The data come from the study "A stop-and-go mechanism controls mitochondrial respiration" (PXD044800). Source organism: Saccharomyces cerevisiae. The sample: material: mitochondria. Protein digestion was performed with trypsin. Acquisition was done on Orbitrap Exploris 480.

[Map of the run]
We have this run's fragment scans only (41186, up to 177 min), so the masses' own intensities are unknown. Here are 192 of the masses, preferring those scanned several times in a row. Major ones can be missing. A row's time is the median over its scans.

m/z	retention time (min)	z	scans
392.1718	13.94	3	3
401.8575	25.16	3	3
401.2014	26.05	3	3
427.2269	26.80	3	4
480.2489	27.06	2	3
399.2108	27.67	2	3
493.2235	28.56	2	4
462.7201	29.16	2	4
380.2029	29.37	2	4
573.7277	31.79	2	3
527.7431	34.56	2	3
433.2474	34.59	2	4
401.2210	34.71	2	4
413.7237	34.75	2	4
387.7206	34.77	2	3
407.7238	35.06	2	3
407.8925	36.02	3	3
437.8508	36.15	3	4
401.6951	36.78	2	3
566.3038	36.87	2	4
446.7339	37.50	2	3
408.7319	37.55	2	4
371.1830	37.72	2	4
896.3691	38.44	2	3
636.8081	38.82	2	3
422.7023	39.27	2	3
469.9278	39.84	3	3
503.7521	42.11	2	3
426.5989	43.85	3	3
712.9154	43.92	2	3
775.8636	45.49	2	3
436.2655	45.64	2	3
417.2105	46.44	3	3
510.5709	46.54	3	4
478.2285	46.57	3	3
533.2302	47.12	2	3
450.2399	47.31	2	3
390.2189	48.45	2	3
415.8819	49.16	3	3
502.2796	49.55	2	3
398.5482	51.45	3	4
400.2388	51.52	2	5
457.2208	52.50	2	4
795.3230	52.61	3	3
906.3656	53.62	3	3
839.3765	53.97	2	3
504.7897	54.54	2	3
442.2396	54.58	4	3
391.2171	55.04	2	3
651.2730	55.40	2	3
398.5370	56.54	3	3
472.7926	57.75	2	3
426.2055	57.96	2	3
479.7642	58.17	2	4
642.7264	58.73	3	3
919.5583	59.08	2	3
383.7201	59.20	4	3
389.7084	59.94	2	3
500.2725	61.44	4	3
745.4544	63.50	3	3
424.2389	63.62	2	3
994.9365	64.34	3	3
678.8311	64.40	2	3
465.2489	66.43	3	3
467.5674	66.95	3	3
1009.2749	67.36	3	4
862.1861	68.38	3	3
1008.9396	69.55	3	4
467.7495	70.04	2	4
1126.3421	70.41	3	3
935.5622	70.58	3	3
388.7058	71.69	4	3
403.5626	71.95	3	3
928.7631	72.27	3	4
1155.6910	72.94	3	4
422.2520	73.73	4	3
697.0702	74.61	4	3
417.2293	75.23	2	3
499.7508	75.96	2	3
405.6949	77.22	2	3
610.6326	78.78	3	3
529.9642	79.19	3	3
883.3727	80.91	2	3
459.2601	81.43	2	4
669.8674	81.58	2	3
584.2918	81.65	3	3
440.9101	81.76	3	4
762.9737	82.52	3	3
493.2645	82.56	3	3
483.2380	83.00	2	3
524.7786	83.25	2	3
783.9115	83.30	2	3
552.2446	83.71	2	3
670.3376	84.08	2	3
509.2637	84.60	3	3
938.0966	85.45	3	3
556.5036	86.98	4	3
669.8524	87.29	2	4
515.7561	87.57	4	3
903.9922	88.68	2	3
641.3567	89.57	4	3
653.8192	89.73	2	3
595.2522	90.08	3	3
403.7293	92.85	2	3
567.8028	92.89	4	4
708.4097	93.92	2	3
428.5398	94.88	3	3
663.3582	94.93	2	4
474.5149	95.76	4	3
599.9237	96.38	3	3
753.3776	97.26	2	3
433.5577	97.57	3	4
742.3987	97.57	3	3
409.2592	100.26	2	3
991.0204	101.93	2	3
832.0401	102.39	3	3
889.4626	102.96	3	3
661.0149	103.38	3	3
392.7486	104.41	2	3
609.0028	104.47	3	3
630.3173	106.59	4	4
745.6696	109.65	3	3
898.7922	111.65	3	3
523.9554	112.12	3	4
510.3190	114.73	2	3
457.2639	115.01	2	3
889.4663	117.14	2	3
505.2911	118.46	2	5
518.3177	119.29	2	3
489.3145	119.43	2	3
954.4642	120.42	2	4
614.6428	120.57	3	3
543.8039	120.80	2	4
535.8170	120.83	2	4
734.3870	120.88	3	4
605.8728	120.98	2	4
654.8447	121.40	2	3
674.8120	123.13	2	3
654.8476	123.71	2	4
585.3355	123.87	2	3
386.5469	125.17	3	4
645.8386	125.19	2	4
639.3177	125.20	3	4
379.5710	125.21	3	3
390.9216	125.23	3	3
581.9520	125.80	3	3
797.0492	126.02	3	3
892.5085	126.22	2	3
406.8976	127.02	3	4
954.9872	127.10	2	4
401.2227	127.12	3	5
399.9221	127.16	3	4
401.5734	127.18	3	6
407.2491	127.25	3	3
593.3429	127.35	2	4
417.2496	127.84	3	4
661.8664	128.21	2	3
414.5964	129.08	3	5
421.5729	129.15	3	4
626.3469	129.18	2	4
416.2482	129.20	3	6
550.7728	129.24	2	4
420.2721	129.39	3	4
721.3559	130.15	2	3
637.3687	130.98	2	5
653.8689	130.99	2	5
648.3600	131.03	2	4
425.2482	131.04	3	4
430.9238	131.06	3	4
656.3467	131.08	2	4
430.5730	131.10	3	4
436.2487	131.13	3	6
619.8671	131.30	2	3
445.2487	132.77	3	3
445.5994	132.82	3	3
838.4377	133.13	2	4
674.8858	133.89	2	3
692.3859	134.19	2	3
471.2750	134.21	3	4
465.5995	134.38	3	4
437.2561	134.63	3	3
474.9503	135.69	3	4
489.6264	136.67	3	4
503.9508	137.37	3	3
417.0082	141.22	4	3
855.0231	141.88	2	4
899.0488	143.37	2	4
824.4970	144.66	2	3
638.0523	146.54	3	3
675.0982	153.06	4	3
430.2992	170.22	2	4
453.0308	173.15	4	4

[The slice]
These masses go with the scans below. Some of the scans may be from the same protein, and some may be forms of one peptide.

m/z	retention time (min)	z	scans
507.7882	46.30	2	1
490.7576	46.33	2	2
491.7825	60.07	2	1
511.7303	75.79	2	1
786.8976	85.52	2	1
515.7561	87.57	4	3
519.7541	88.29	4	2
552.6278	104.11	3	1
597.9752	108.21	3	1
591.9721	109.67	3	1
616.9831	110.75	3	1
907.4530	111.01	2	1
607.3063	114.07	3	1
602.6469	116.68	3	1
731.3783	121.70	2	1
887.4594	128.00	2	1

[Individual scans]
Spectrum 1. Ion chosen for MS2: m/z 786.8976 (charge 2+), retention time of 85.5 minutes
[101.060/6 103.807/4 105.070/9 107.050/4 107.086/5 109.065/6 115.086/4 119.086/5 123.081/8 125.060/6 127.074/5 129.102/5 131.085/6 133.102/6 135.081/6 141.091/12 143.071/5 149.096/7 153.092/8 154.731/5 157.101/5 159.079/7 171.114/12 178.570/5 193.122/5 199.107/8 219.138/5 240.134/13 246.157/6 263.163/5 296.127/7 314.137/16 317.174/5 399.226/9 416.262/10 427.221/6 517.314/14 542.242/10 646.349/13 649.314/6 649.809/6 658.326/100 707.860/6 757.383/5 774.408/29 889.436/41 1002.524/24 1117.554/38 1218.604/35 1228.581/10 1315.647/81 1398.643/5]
Matched peaks:
246.157  y2 +AR
416.262  y4 +GL
517.314  y5 +T
646.349  y6 +E
774.408  y7 +Q
889.436  y8 +D
1002.524  y9 +L
1117.554  y10 +D
1218.604  y11 +T
1315.647  y12 +P
658.326  y12++
707.860  y13++ +V
159.079  b2 +GT
757.383  y7-NH3
649.314  y12-H2O++
649.809  y12-NH3++
240.134  b3-H2O
171.114  int(GL)
199.107  int(PT)
296.127  int(PTD-H2O)
314.137  int(PTD)
399.226  int(TVPT)
427.221  int(PTDL)
Peptide call: GTVPTDLDQETGLAR - very strong, 99%

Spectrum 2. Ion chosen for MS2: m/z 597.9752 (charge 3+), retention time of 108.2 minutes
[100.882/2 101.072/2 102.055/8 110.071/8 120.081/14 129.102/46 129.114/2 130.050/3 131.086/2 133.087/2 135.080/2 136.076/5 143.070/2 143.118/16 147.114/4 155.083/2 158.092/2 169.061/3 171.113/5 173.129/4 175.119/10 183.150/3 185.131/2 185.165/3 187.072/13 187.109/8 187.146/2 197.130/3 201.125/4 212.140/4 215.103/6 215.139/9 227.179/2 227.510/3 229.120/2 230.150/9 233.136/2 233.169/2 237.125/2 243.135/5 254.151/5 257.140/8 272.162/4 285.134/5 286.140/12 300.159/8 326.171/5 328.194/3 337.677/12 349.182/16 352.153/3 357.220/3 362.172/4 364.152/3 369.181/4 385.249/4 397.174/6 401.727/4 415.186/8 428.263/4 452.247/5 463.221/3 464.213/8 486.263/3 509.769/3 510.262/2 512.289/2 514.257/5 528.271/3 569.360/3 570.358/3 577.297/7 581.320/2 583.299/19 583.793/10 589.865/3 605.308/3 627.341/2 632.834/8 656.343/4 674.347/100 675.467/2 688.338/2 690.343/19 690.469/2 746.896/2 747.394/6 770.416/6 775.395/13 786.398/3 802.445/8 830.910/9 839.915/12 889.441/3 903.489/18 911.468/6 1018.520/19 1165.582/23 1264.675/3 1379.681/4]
Matched peaks:
175.119  y1 +R
349.182  y3 +SS
464.213  y4 +D
577.297  y5 +L
674.347  y6 +P
337.677  y6++
802.445  y7 +K
401.727  y7++
903.489  y8 +T
452.247  y8++
1018.520  y9 +D
509.769  y9++
1165.582  y10 +F
583.299  y10++
1264.675  y11 +V
632.834  y11++
1379.681  y12 +D
690.343  y12++
746.896  y13++ +I
775.395  y14++ +G
839.915  y15++ +E
243.135  b2 +LE
300.159  b3 +G
528.271  b5 +ID
627.341  b6 +V
889.441  b8 +FD
158.092  y1-NH3
656.343  y6-H2O
830.910  y15-H2O++
510.262  b5-H2O
215.139  a2
272.162  a3
143.118  int(GI-CO)
169.061  int(EG-H2O)
171.113  int(GI)
187.072  int(EG)
187.109  int(DV-CO)
201.125  int(ID-CO)
212.140  int(TK-H2O)
215.103  int(DV)
229.120  int(ID)
230.150  int(TK)
286.140  int(GID)
326.171  int(PLD)
362.172  int(DVF)
364.152  int(FDT)
415.186  int(EGID)
463.221  int(VFDT)
102.055  imm(E)
120.081  imm(F)
129.114  imm(R)
Peptide call: LEGIDVFDTKPLDSSR - very strong, 99%

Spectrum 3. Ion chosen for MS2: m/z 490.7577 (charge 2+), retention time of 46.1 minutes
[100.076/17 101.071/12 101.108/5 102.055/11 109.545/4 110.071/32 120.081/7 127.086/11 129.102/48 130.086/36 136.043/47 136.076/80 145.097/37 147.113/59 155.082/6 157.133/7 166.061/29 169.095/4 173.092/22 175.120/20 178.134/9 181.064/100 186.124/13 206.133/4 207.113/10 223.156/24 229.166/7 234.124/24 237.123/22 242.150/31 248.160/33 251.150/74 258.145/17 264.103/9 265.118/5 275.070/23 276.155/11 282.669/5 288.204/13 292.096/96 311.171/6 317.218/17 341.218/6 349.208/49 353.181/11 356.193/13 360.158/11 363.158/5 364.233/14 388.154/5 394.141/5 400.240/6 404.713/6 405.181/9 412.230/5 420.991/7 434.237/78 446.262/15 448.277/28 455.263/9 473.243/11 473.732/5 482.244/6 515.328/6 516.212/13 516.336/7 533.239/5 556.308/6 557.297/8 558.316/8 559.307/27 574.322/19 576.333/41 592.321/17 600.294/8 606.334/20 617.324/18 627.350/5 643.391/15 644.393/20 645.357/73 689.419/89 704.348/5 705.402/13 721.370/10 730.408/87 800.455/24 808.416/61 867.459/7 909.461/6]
Matched peaks:
147.113  y1 +K
317.218  y3 +GL
446.262  y4 +E
574.322  y5 +Q
645.357  y6 +A
808.416  y7 +Y
404.713  y7++
909.461  y8 +T
173.092  b2 +AT
129.102  y1-H2O
130.086  y1-NH3
556.308  y5-H2O
557.297  y5-NH3
627.350  y6-H2O
155.082  b2-H2O
145.097  a2
482.244  parent-NH3++
101.071  imm(Q)
101.108  imm(K)
102.055  imm(E)
136.076  imm(Y)
Peptide call: ATYAQEGLK - very strong, 98%
Probable second peptide in the scan: LHLQNVEK (2+), giving b2 251.150, y2 276.155, b3 364.233, b5 606.334, y5 617.324, b6 705.402, y6 730.408

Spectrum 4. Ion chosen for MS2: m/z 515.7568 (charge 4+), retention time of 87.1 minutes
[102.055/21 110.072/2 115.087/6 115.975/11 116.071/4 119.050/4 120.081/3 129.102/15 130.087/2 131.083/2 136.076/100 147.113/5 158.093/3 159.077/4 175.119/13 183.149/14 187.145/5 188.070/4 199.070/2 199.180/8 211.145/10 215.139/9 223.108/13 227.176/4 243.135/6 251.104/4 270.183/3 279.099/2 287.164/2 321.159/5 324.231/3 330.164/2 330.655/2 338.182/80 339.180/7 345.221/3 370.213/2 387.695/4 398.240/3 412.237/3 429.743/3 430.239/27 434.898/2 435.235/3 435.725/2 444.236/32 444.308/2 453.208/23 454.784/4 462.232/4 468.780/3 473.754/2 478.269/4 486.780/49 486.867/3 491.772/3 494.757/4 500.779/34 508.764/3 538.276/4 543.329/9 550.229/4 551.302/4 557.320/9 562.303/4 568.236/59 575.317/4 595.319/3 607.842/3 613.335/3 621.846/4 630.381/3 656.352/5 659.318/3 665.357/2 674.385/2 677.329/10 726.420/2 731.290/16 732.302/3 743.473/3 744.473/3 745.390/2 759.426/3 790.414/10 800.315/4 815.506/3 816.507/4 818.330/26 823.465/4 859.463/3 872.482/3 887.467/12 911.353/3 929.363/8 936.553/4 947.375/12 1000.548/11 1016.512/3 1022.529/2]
Matched peaks:
175.119  y1 +R
338.182  y2 +Y
453.208  y3 +D
568.236  y4 +D
818.330  y6 +SY
947.375  y7 +E
562.303  b5
677.329  b6 +D
387.695  b7++ +P
887.467  b8 +I
444.236  b8++
1000.548  b9 +I
500.779  b9++
557.320  b10++ +I
621.846  b11++ +E
665.357  b12++ +S
158.093  y1-NH3
321.159  y2-NH3
550.229  y4-H2O
800.315  y6-H2O
929.363  y7-H2O
613.335  b6-CH4SO
659.318  b6-H2O
330.164  b6-H2O++
330.655  b6-NH3++
823.465  b8-CH4SO
435.235  b8-H2O++
435.725  b8-NH3++
936.553  b9-CH4SO
491.772  b9-H2O++
656.352  b12-H2O++
131.083  int(GT-CO)
159.077  int(GT)
183.149  int(PI-CO)
199.180  int(II-CO)
211.145  int(PI)
215.139  int(IE-CO)
223.108  int(SY-CO)
227.176  int(II)
243.135  int(IE)
251.104  int(SY)
279.099  int(YD)
324.231  int(PII)
102.055  imm(E)
136.076  imm(Y)
Peptide call: KGTM(+15.99)KDPIIIESYDDYR - very strong, 99%

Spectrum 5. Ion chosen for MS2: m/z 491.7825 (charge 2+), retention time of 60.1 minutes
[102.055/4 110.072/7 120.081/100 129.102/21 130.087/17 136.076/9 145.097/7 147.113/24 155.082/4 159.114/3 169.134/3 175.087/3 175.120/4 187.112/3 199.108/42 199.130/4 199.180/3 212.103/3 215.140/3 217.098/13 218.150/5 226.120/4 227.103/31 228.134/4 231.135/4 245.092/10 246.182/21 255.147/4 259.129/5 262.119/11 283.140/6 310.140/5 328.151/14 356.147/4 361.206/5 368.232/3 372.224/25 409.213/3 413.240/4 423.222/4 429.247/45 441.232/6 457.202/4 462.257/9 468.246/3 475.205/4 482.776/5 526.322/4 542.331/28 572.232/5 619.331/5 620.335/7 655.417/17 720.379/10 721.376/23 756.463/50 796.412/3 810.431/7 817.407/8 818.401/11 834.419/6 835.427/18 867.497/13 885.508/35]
Matched peaks:
147.113  y1 +K
218.150  y2 +A
372.224  y4 +PG
429.247  y5 +G
542.331  y6 +I
655.417  y7 +L
756.463  y8 +T
885.508  y9 +E
227.103  b2 +PE
328.151  b3 +T
441.232  b4 +L
129.102  y1-H2O
130.087  y1-NH3
867.497  y9-H2O
310.140  b3-H2O
423.222  b4-H2O
199.108  a2
413.240  a4
482.776  parent-H2O++
155.082  int(GP)
212.103  int(GPG)
215.140  int(TL)
226.120  int(PGA)
283.140  int(GPGA)
102.055  imm(E)
Peptide call: PETLIGPGAK - very strong, 99%

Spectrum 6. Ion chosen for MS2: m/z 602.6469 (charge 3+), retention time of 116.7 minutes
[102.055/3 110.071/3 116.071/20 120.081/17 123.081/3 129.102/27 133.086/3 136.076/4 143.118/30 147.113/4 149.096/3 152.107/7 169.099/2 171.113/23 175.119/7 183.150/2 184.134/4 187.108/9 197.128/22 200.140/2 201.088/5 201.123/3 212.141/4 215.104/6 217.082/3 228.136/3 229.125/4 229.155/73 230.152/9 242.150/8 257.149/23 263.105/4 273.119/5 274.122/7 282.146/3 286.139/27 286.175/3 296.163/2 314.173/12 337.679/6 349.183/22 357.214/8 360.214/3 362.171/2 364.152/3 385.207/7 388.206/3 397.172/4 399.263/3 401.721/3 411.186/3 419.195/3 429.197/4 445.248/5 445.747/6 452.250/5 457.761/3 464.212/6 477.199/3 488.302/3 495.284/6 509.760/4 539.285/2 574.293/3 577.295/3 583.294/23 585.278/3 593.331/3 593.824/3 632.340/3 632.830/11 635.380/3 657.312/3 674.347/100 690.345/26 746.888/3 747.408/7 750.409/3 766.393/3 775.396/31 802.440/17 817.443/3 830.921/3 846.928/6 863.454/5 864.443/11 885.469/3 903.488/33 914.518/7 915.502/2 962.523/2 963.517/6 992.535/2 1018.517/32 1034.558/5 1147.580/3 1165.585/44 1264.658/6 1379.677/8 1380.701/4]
Compared with scan 2, the neutral mass is about 14.02 Da heavier. The peaks in common include scan 2's y10, y10++, y11, y11++, y12, y12++, y13++ and y14++. Moved by the same mass, divided by the ion's charge: scan 2's b2 to 257.149, b3 to 314.173, y15++ to 846.928.
Matched peaks:
175.119  y1 +R
349.183  y3 +SS
464.212  y4 +D
577.295  y5 +L
674.347  y6 +P
337.679  y6++
802.440  y7 +K
401.721  y7++
903.488  y8 +T
452.250  y8++
1018.517  y9 +D
509.760  y9++
1165.585  y10 +F
583.294  y10++
1264.658  y11 +V
632.830  y11++
1379.677  y12 +D
690.345  y12++
746.888  y13++ +I
775.396  y14++ +G
846.928  y15++ +E(+14.02)
257.149  b2 +LE(+14.02)
314.173  b3 +G
657.312  y6-NH3
885.469  y8-H2O
1147.580  y10-H2O
574.293  y10-H2O++
766.393  y14-H2O++
296.163  b3-H2O
229.155  a2
286.175  a3
143.118  int(GI-CO)
171.113  int(GI)
187.108  int(DV-CO)
201.088  int(E(+14.02)G)
212.141  int(TK-H2O)
215.104  int(DV)
217.082  int(DT)
230.152  int(TK)
263.105  int(FD)
286.139  int(GID)
362.171  int(DVF)
364.152  int(FDT)
385.207  int(GIDV)
429.197  int(E(+14.02)GID)
477.199  int(DVFD)
120.081  imm(F)
Peptide call: LE(+14.02)GIDVFDTKPLDSSR - strong, 90%

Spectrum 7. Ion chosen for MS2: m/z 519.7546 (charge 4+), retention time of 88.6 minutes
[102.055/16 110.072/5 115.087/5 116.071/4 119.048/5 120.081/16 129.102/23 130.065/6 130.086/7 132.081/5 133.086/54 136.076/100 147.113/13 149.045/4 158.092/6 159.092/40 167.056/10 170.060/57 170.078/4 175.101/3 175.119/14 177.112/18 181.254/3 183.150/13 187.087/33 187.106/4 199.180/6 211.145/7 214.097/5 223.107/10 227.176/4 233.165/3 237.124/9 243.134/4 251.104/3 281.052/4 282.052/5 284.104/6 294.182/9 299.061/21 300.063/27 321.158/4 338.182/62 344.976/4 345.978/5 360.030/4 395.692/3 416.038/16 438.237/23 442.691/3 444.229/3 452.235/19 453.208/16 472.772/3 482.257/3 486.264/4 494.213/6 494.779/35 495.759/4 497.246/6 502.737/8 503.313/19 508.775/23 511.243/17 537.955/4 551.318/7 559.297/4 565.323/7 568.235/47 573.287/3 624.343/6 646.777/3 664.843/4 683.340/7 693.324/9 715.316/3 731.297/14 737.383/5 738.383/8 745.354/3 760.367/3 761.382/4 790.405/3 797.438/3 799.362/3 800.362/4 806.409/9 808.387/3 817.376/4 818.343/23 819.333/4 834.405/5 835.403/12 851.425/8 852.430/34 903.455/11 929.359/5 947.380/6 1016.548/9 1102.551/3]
Compared with scan 4, the neutral mass is about 15.99 Da heavier. Shared peaks include scan 4's y1, y2, y3, y4, y6 and y7. Moved by the same mass, divided by the ion's charge: scan 4's b6 to 693.324, b7++ to 395.692, b8 to 903.455, b8++ to 452.235, b9 to 1016.548.
Matched peaks:
175.119  y1 +R
338.182  y2 +Y
453.208  y3 +D
568.235  y4 +D
731.297  y5 +Y
818.343  y6 +S
947.380  y7 +E
693.324  b6
395.692  b7++ +P
903.455  b8 +I
452.235  b8++
1016.548  b9 +I
508.775  b9++
565.323  b10++ +I
158.092  y1-NH3
321.158  y2-NH3
929.359  y7-H2O
683.340  y11-H2O++
664.843  b12-NH3++
102.055  imm(E)
136.076  imm(Y)
Peptide call: KGTM(+31.99)KDPIIIESYDDYR - strong, 85% / anything else - very weak, 15%

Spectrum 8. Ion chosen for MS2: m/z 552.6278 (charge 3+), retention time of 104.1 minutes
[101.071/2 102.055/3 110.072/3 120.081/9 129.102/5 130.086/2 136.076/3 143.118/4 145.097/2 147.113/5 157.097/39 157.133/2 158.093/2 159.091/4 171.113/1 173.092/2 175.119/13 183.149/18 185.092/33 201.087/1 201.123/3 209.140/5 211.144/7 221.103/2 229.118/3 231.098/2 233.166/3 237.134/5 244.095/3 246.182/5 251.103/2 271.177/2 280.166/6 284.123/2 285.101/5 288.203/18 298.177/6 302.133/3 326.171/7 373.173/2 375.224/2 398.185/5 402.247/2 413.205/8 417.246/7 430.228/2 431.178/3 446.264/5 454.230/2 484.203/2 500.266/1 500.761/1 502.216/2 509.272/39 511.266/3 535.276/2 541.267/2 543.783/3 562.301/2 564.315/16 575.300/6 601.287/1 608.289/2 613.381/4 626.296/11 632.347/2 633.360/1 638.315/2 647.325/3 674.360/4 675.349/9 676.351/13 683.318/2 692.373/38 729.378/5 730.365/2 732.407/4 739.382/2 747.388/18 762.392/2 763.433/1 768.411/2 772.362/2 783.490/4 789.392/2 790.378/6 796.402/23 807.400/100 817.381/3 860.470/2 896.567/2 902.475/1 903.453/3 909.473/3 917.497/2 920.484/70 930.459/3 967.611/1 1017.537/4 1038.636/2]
Matched peaks:
147.113  y1 +K
246.182  y2 +V
375.224  y3 +E
446.264  y4 +A
575.300  y5 +E
676.351  y6 +T
747.388  y7 +A
860.470  y8 +I
917.497  y9 +G
285.101  b2 +M(+15.99)H
398.185  b3 +L
511.266  b4 +I
626.296  b5 +D
739.382  b6 +L
796.402  b7 +G
129.102  y1-H2O
130.086  y1-NH3
729.378  y7-H2O
730.365  y7-NH3
221.103  b2-CH4SO
562.301  b5-CH4SO
608.289  b5-H2O
732.407  b7-CH4SO
768.411  a7
102.055  imm(E)
110.072  imm(H)
Peptide call: M(+15.99)HLIDLGIATEAEVK - very strong, 99%

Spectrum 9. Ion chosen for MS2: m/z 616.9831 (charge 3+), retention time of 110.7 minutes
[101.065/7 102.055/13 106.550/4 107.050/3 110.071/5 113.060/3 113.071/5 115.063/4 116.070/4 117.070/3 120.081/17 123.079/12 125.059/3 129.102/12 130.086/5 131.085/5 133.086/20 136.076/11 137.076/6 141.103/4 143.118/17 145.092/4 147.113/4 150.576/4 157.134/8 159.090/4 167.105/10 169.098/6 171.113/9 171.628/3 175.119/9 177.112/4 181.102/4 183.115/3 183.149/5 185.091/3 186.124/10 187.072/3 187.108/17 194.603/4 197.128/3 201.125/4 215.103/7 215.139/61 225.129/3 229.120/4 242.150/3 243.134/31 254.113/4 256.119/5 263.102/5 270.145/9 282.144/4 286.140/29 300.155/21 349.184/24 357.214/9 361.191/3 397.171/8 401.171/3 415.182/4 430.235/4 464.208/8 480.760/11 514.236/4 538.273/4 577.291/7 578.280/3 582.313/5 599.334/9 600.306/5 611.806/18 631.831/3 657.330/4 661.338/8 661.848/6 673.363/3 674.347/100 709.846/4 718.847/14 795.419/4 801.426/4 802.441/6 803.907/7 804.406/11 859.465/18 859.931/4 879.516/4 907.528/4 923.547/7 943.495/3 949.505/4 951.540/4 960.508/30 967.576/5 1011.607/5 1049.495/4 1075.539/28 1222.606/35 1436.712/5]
Compared with scan 2, this peptide measures about 57.02 Da heavier. Recurring here: scan 2's b2, b3, y1, y3, y4, y5 and y6. Shifted by that mass, divided by the ion's charge: scan 2's y7 to 859.465, y7++ to 430.235, y8 to 960.508, y8++ to 480.760, y9 to 1075.539.
Matched peaks:
175.119  y1 +R
349.184  y3 +SS
464.208  y4 +D
577.291  y5 +L
674.347  y6 +P
859.465  y7 +K(+57.02)
430.235  y7++
960.508  y8 +T
480.760  y8++
1075.539  y9 +D
538.273  y9++
1222.606  y10 +F
611.806  y10++
661.338  y11++ +V
1436.712  y12 +D
718.847  y12++
803.907  y14++ +GI
243.134  b2 +LE
300.155  b3 +G
709.846  y12-H2O++
282.144  b3-H2O
215.139  a2
143.118  int(GI-CO)
171.113  int(GI)
187.072  int(EG)
187.108  int(DV-CO)
201.125  int(ID-CO)
215.103  int(DV)
229.120  int(ID)
263.102  int(FD)
286.140  int(GID)
415.182  int(EGID)
102.055  imm(E)
120.081  imm(F)
804.406  y14++ isotope
Peptide call: LEGIDVFDTK(+57.02)PLDSSR - strong, 90%

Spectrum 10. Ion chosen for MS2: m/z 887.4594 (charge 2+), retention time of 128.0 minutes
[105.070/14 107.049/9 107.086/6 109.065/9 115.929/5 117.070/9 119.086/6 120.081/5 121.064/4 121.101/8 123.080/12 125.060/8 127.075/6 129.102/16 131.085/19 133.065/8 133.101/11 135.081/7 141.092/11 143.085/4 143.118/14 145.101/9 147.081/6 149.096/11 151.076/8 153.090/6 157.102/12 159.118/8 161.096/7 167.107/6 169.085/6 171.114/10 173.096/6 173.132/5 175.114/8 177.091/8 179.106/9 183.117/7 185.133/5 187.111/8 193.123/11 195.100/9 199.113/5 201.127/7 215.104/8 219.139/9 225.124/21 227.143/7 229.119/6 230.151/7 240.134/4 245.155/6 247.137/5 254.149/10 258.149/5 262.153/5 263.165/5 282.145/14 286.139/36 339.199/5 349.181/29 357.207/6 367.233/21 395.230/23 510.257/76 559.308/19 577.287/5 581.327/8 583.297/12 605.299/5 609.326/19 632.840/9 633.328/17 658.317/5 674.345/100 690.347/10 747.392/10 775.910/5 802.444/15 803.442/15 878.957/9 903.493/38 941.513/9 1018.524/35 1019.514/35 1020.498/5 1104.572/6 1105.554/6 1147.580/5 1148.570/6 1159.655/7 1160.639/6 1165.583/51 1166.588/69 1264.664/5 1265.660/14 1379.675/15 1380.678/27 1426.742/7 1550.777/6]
Against scan 2, this peptide measures about 18.00 Da lighter. Shared peaks include that scan's y8, y9, y10, y10++, y11, y11++, y12 and y12++. Shifted by that mass: scan 2's b6 to 609.326.
Matched peaks:
262.153  y2 +SR
349.181  y3 +S
577.287  y5 +LD
674.345  y6 +P
802.444  y7 +K
903.493  y8 +T
1018.524  y9 +D
1165.583  y10 +F
583.297  y10++
1264.664  y11 +V
632.840  y11++
1379.675  y12 +D
690.347  y12++
225.124  b2 +LE(-18.01)
282.145  b3 +G
395.230  b4 +I
510.257  b5 +D
609.326  b6 +V
1147.580  y10-H2O
1148.570  y10-NH3
254.149  a3
367.233  a4
581.327  a6
878.957  parent-NH3++
286.139  int(GID)
120.081  imm(F)
803.442  y7 isotope
1166.588  y10 isotope
Peptide call: LE(-18.01)GIDVFDTKPLDSSR - strong, 90%

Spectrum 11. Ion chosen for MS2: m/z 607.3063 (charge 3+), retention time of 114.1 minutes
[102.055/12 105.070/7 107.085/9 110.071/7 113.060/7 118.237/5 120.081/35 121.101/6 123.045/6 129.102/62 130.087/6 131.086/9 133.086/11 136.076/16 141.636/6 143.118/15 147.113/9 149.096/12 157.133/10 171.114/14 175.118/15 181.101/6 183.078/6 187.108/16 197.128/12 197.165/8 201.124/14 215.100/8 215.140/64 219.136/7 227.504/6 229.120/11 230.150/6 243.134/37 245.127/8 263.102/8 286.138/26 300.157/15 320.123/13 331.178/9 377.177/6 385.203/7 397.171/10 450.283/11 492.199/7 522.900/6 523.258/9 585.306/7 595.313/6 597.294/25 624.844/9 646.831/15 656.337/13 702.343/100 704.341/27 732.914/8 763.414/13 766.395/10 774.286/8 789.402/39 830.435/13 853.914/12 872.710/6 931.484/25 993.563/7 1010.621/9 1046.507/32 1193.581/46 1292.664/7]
Against scan 2, the neutral mass is about 27.99 Da heavier. Recurring here: that scan's b2, b3 and y1. Moved by the same mass: that scan's y3 to 377.177, y4 to 492.199, y6 to 702.343, y7 to 830.435, y8 to 931.484.
Matched peaks:
175.118  y1 +R
377.177  y3 +S(+27.99)S
492.199  y4 +D
702.343  y6 +PL
830.435  y7 +K
931.484  y8 +T
1046.507  y9 +D
1193.581  y10 +F
597.294  y10++
1292.664  y11 +V
646.831  y11++
704.341  y12++ +D
789.402  y14++ +GI
853.914  y15++ +E
243.134  b2 +LE
300.157  b3 +G
245.127  y2-NH3
656.337  b12-NH3++
215.140  a2
143.118  int(GI-CO)
171.114  int(GI)
201.124  int(ID-CO)
229.120  int(ID)
230.150  int(TK)
263.102  int(FD)
286.138  int(GID)
102.055  imm(E)
120.081  imm(F)
Peptide call: LEGIDVFDTKPLDS(+27.99)SR - weak, 55% / LEGIDVFDTKPLDSS(+27.99)R - very weak, 35%
The site of the modification is ambiguous.

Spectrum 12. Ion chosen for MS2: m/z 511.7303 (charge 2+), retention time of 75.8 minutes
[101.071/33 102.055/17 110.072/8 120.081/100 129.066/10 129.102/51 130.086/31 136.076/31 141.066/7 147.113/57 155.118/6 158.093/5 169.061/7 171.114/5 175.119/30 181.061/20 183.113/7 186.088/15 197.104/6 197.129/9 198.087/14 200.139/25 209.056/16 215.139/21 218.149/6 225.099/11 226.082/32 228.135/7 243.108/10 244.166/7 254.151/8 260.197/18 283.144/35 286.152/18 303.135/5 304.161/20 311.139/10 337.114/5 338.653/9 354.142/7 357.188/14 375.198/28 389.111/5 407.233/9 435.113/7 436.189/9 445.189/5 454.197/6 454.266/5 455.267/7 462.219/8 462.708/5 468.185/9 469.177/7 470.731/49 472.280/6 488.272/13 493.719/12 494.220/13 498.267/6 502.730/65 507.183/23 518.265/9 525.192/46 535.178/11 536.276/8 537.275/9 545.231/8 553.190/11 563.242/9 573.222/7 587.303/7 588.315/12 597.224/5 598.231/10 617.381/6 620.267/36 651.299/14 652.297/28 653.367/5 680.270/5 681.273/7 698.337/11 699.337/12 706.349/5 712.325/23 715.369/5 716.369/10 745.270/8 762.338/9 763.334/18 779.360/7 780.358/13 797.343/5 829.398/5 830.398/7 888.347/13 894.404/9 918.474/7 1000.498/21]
Matched peaks:
175.119  y1 +R
304.161  y2 +E
518.265  y4 +DV
780.358  y6 +FD
894.404  y7 +N
129.066  b2 +GA
243.108  b3 +N
158.093  y1-NH3
286.152  y2-H2O
762.338  y6-H2O
763.334  y6-NH3
225.099  b3-H2O
226.082  b3-NH3
101.071  a2
502.730  parent-H2O++
102.055  imm(E)
120.081  imm(F)
Peptide call: GANFDDVER - strong, 95%

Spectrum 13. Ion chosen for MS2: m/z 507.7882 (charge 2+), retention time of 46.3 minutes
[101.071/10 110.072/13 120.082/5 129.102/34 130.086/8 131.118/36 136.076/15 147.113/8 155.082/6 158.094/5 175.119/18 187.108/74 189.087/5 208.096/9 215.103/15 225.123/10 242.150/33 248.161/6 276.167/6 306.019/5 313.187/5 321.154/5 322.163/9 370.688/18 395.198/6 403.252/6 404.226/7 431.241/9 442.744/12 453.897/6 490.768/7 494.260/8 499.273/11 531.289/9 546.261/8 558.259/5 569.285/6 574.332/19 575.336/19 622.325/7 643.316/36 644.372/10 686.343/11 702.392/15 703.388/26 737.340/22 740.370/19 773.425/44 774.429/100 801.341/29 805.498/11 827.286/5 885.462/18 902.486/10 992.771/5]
Matched peaks:
175.119  y1 +R
276.167  y2 +T
404.226  y3 +Q
574.332  y5 +GL
702.392  y6 +Q
773.425  y7 +A
242.150  b2 +LQ
313.187  b3 +A
158.094  y1-NH3
225.123  b2-NH3
499.273  parent-NH3++
101.071  imm(Q)
Peptide call: LQAQGLQTR - very strong, 99%

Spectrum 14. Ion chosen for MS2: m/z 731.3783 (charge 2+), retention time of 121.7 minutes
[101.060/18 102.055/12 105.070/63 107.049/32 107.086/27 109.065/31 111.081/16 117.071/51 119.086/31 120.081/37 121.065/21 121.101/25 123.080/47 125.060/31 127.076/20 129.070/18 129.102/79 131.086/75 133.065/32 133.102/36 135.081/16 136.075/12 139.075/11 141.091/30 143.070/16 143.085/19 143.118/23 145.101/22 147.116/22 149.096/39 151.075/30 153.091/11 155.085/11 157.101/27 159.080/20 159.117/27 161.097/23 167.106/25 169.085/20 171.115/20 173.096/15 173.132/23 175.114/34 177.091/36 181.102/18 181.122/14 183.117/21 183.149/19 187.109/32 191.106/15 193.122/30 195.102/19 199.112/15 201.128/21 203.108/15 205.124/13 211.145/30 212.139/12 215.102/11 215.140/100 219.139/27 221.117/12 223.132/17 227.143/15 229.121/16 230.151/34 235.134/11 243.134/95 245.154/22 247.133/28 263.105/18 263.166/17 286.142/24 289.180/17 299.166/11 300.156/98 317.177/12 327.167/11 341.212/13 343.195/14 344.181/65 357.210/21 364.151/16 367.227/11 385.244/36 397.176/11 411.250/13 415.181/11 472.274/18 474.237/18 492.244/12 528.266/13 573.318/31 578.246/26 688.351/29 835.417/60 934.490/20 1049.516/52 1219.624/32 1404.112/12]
Compared with scan 2, this peptide measures about 330.16 Da lighter. Recurring here: that scan's b2, b3 and b5. Moved by the same mass: scan 2's y5 to 247.133 (y2 here), y6 to 344.181 (y3 here), y7 to 472.274 (y4 here), y8 to 573.318 (y5 here), y9 to 688.351 (y6 here).
Matched peaks:
247.133  y2 +LD
344.181  y3 +P
472.274  y4 +K
573.318  y5 +T
688.351  y6 +D
835.417  y7 +F
934.490  y8 +V
1049.516  y9 +D
1219.624  y11 +GI
243.134  b2 +LE
300.156  b3 +G
528.266  b5 +ID
229.121  y2-H2O
215.140  a2
286.142  int(GID)
364.151  int(FDT)
415.181  int(EGID)
492.244  int(FDTK)
102.055  imm(E)
120.081  imm(F)
Peptide call: LEGIDVFDTKPLD - very strong, 99%

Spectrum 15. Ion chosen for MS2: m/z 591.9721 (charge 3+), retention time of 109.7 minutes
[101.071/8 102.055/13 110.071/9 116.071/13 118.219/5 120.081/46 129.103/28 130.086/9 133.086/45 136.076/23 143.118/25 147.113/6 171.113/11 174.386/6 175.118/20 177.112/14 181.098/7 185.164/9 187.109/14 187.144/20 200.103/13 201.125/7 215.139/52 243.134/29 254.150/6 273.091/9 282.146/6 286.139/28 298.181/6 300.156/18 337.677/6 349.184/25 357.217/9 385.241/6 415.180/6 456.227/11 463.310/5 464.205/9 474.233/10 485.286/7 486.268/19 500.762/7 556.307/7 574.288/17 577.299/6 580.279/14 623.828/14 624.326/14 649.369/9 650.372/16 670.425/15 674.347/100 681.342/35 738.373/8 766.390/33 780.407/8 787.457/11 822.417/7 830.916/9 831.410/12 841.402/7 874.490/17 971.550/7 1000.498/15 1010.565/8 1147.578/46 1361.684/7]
The same neutral mass as scan 10, in a different charge state, but 18 min earlier. A modification may sit on another residue here, which would move the fragments between the two sites. Recurring here: that scan's y3, y5 and y6.
Matched peaks:
175.118  y1 +R
349.184  y3 +SS
464.205  y4 +D
577.299  y5 +L
674.347  y6 +P
337.677  y6++
1000.498  y9 +D(-18.01)TK
500.762  y9++
1147.578  y10 +F
574.288  y10++
623.828  y11++ +V
1361.684  y12 +D
681.342  y12++
766.390  y14++ +GI
830.916  y15++ +E
243.134  b2 +LE
300.156  b3 +G
282.146  b3-H2O
215.139  a2
143.118  int(GI-CO)
171.113  int(GI)
286.139  int(GID)
415.180  int(EGID)
474.233  int(FD(-18.01)TK)
102.055  imm(E)
120.081  imm(F)
624.326  y11++ isotope
831.410  y15++ isotope
Peptide call: LEGIDVFD(-18.01)TKPLDSSR - weak, 55% / LEGIDVFDT(-18.01)KPLDSSR - very weak, 35%
The site of the modification is ambiguous.

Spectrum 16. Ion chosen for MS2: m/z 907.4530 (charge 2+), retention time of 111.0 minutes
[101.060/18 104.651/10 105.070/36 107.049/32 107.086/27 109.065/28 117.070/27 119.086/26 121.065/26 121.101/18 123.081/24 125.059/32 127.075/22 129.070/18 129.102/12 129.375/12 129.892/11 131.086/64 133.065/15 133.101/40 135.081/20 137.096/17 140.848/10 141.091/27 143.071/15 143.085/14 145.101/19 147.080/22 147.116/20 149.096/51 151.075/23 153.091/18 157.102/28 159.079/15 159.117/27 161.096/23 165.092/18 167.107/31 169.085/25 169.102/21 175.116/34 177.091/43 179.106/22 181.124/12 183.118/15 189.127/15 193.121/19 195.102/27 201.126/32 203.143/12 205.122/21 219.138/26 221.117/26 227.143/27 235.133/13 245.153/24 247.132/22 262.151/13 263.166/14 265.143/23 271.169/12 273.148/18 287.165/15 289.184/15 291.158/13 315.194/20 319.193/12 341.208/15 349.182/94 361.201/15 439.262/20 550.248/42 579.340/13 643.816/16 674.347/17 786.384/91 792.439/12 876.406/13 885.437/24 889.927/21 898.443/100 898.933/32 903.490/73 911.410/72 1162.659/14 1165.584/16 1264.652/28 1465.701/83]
Matched peaks:
262.151  y2 +SR
349.182  y3 +S
674.347  y6 +PLD
903.490  y8 +TK
1165.584  y10 +FD
1264.652  y11 +V
550.248  b5
911.410  b8 +VFD
898.443  parent-H2O++
898.933  parent-NH3++
Peptide call: LEGIDVFDTKPLDSSR with a sodium ion in place of a proton (+21.982 Da) (unlocalised) - weak, 40% / anything else - weak, 60%

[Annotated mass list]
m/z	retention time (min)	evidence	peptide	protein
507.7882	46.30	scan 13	LQAQGLQTR	YIA6
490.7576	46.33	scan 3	ATYAQEGLK	YIA6
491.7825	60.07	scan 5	PETLIGPGAK	COX4
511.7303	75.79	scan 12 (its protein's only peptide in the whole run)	GANFDDVER	REC8 (rests on one peptide)
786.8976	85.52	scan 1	GTVPTDLDQETGLAR	COX4
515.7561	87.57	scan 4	KGTM(+15.99)KDPIIIESYDDYR	COX4
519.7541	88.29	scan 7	KGTM(+31.99)KDPIIIESYDDYR	COX4
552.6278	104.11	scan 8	M(+15.99)HLIDLGIATEAEVK	PDA1
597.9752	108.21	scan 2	LEGIDVFDTKPLDSSR	COX4
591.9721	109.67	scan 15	LEGIDVFD(-18.01)TKPLDSSR (site uncertain)	COX4
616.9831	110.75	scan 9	LEGIDVFDTK(+57.02)PLDSSR	COX4
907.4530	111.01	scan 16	LEGIDVFDTKPLDSSR, carrying a sodium ion in place of a proton (+21.982 Da) at an undetermined site (only a guess)	COX4, if the peptide is right
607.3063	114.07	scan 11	LEGIDVFDTKPLDS(+27.99)SR (site uncertain)	COX4
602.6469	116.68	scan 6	LE(+14.02)GIDVFDTKPLDSSR	COX4
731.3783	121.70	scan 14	LEGIDVFDTKPLD	COX4
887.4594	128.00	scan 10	LE(-18.01)GIDVFDTKPLDSSR	COX4

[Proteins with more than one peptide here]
- Scans 1, 2, 4, 5, 6, 7, 9, 10, 11, 14 and 15: 5 peptides of Cytochrome c oxidase subunit 4, mitochondrial (COX4, P04037). These scans cover residues 43-52, 54-68 and 75-107 of its 155 residues. Scan 16 may belong here too.
- Scans 3 and 13: 2 peptides of Mitochondrial nicotinamide adenine dinucleotide transporter 1 (YIA6, P40556). These scans cover residues 105-113 and 326-334 of its 373 residues.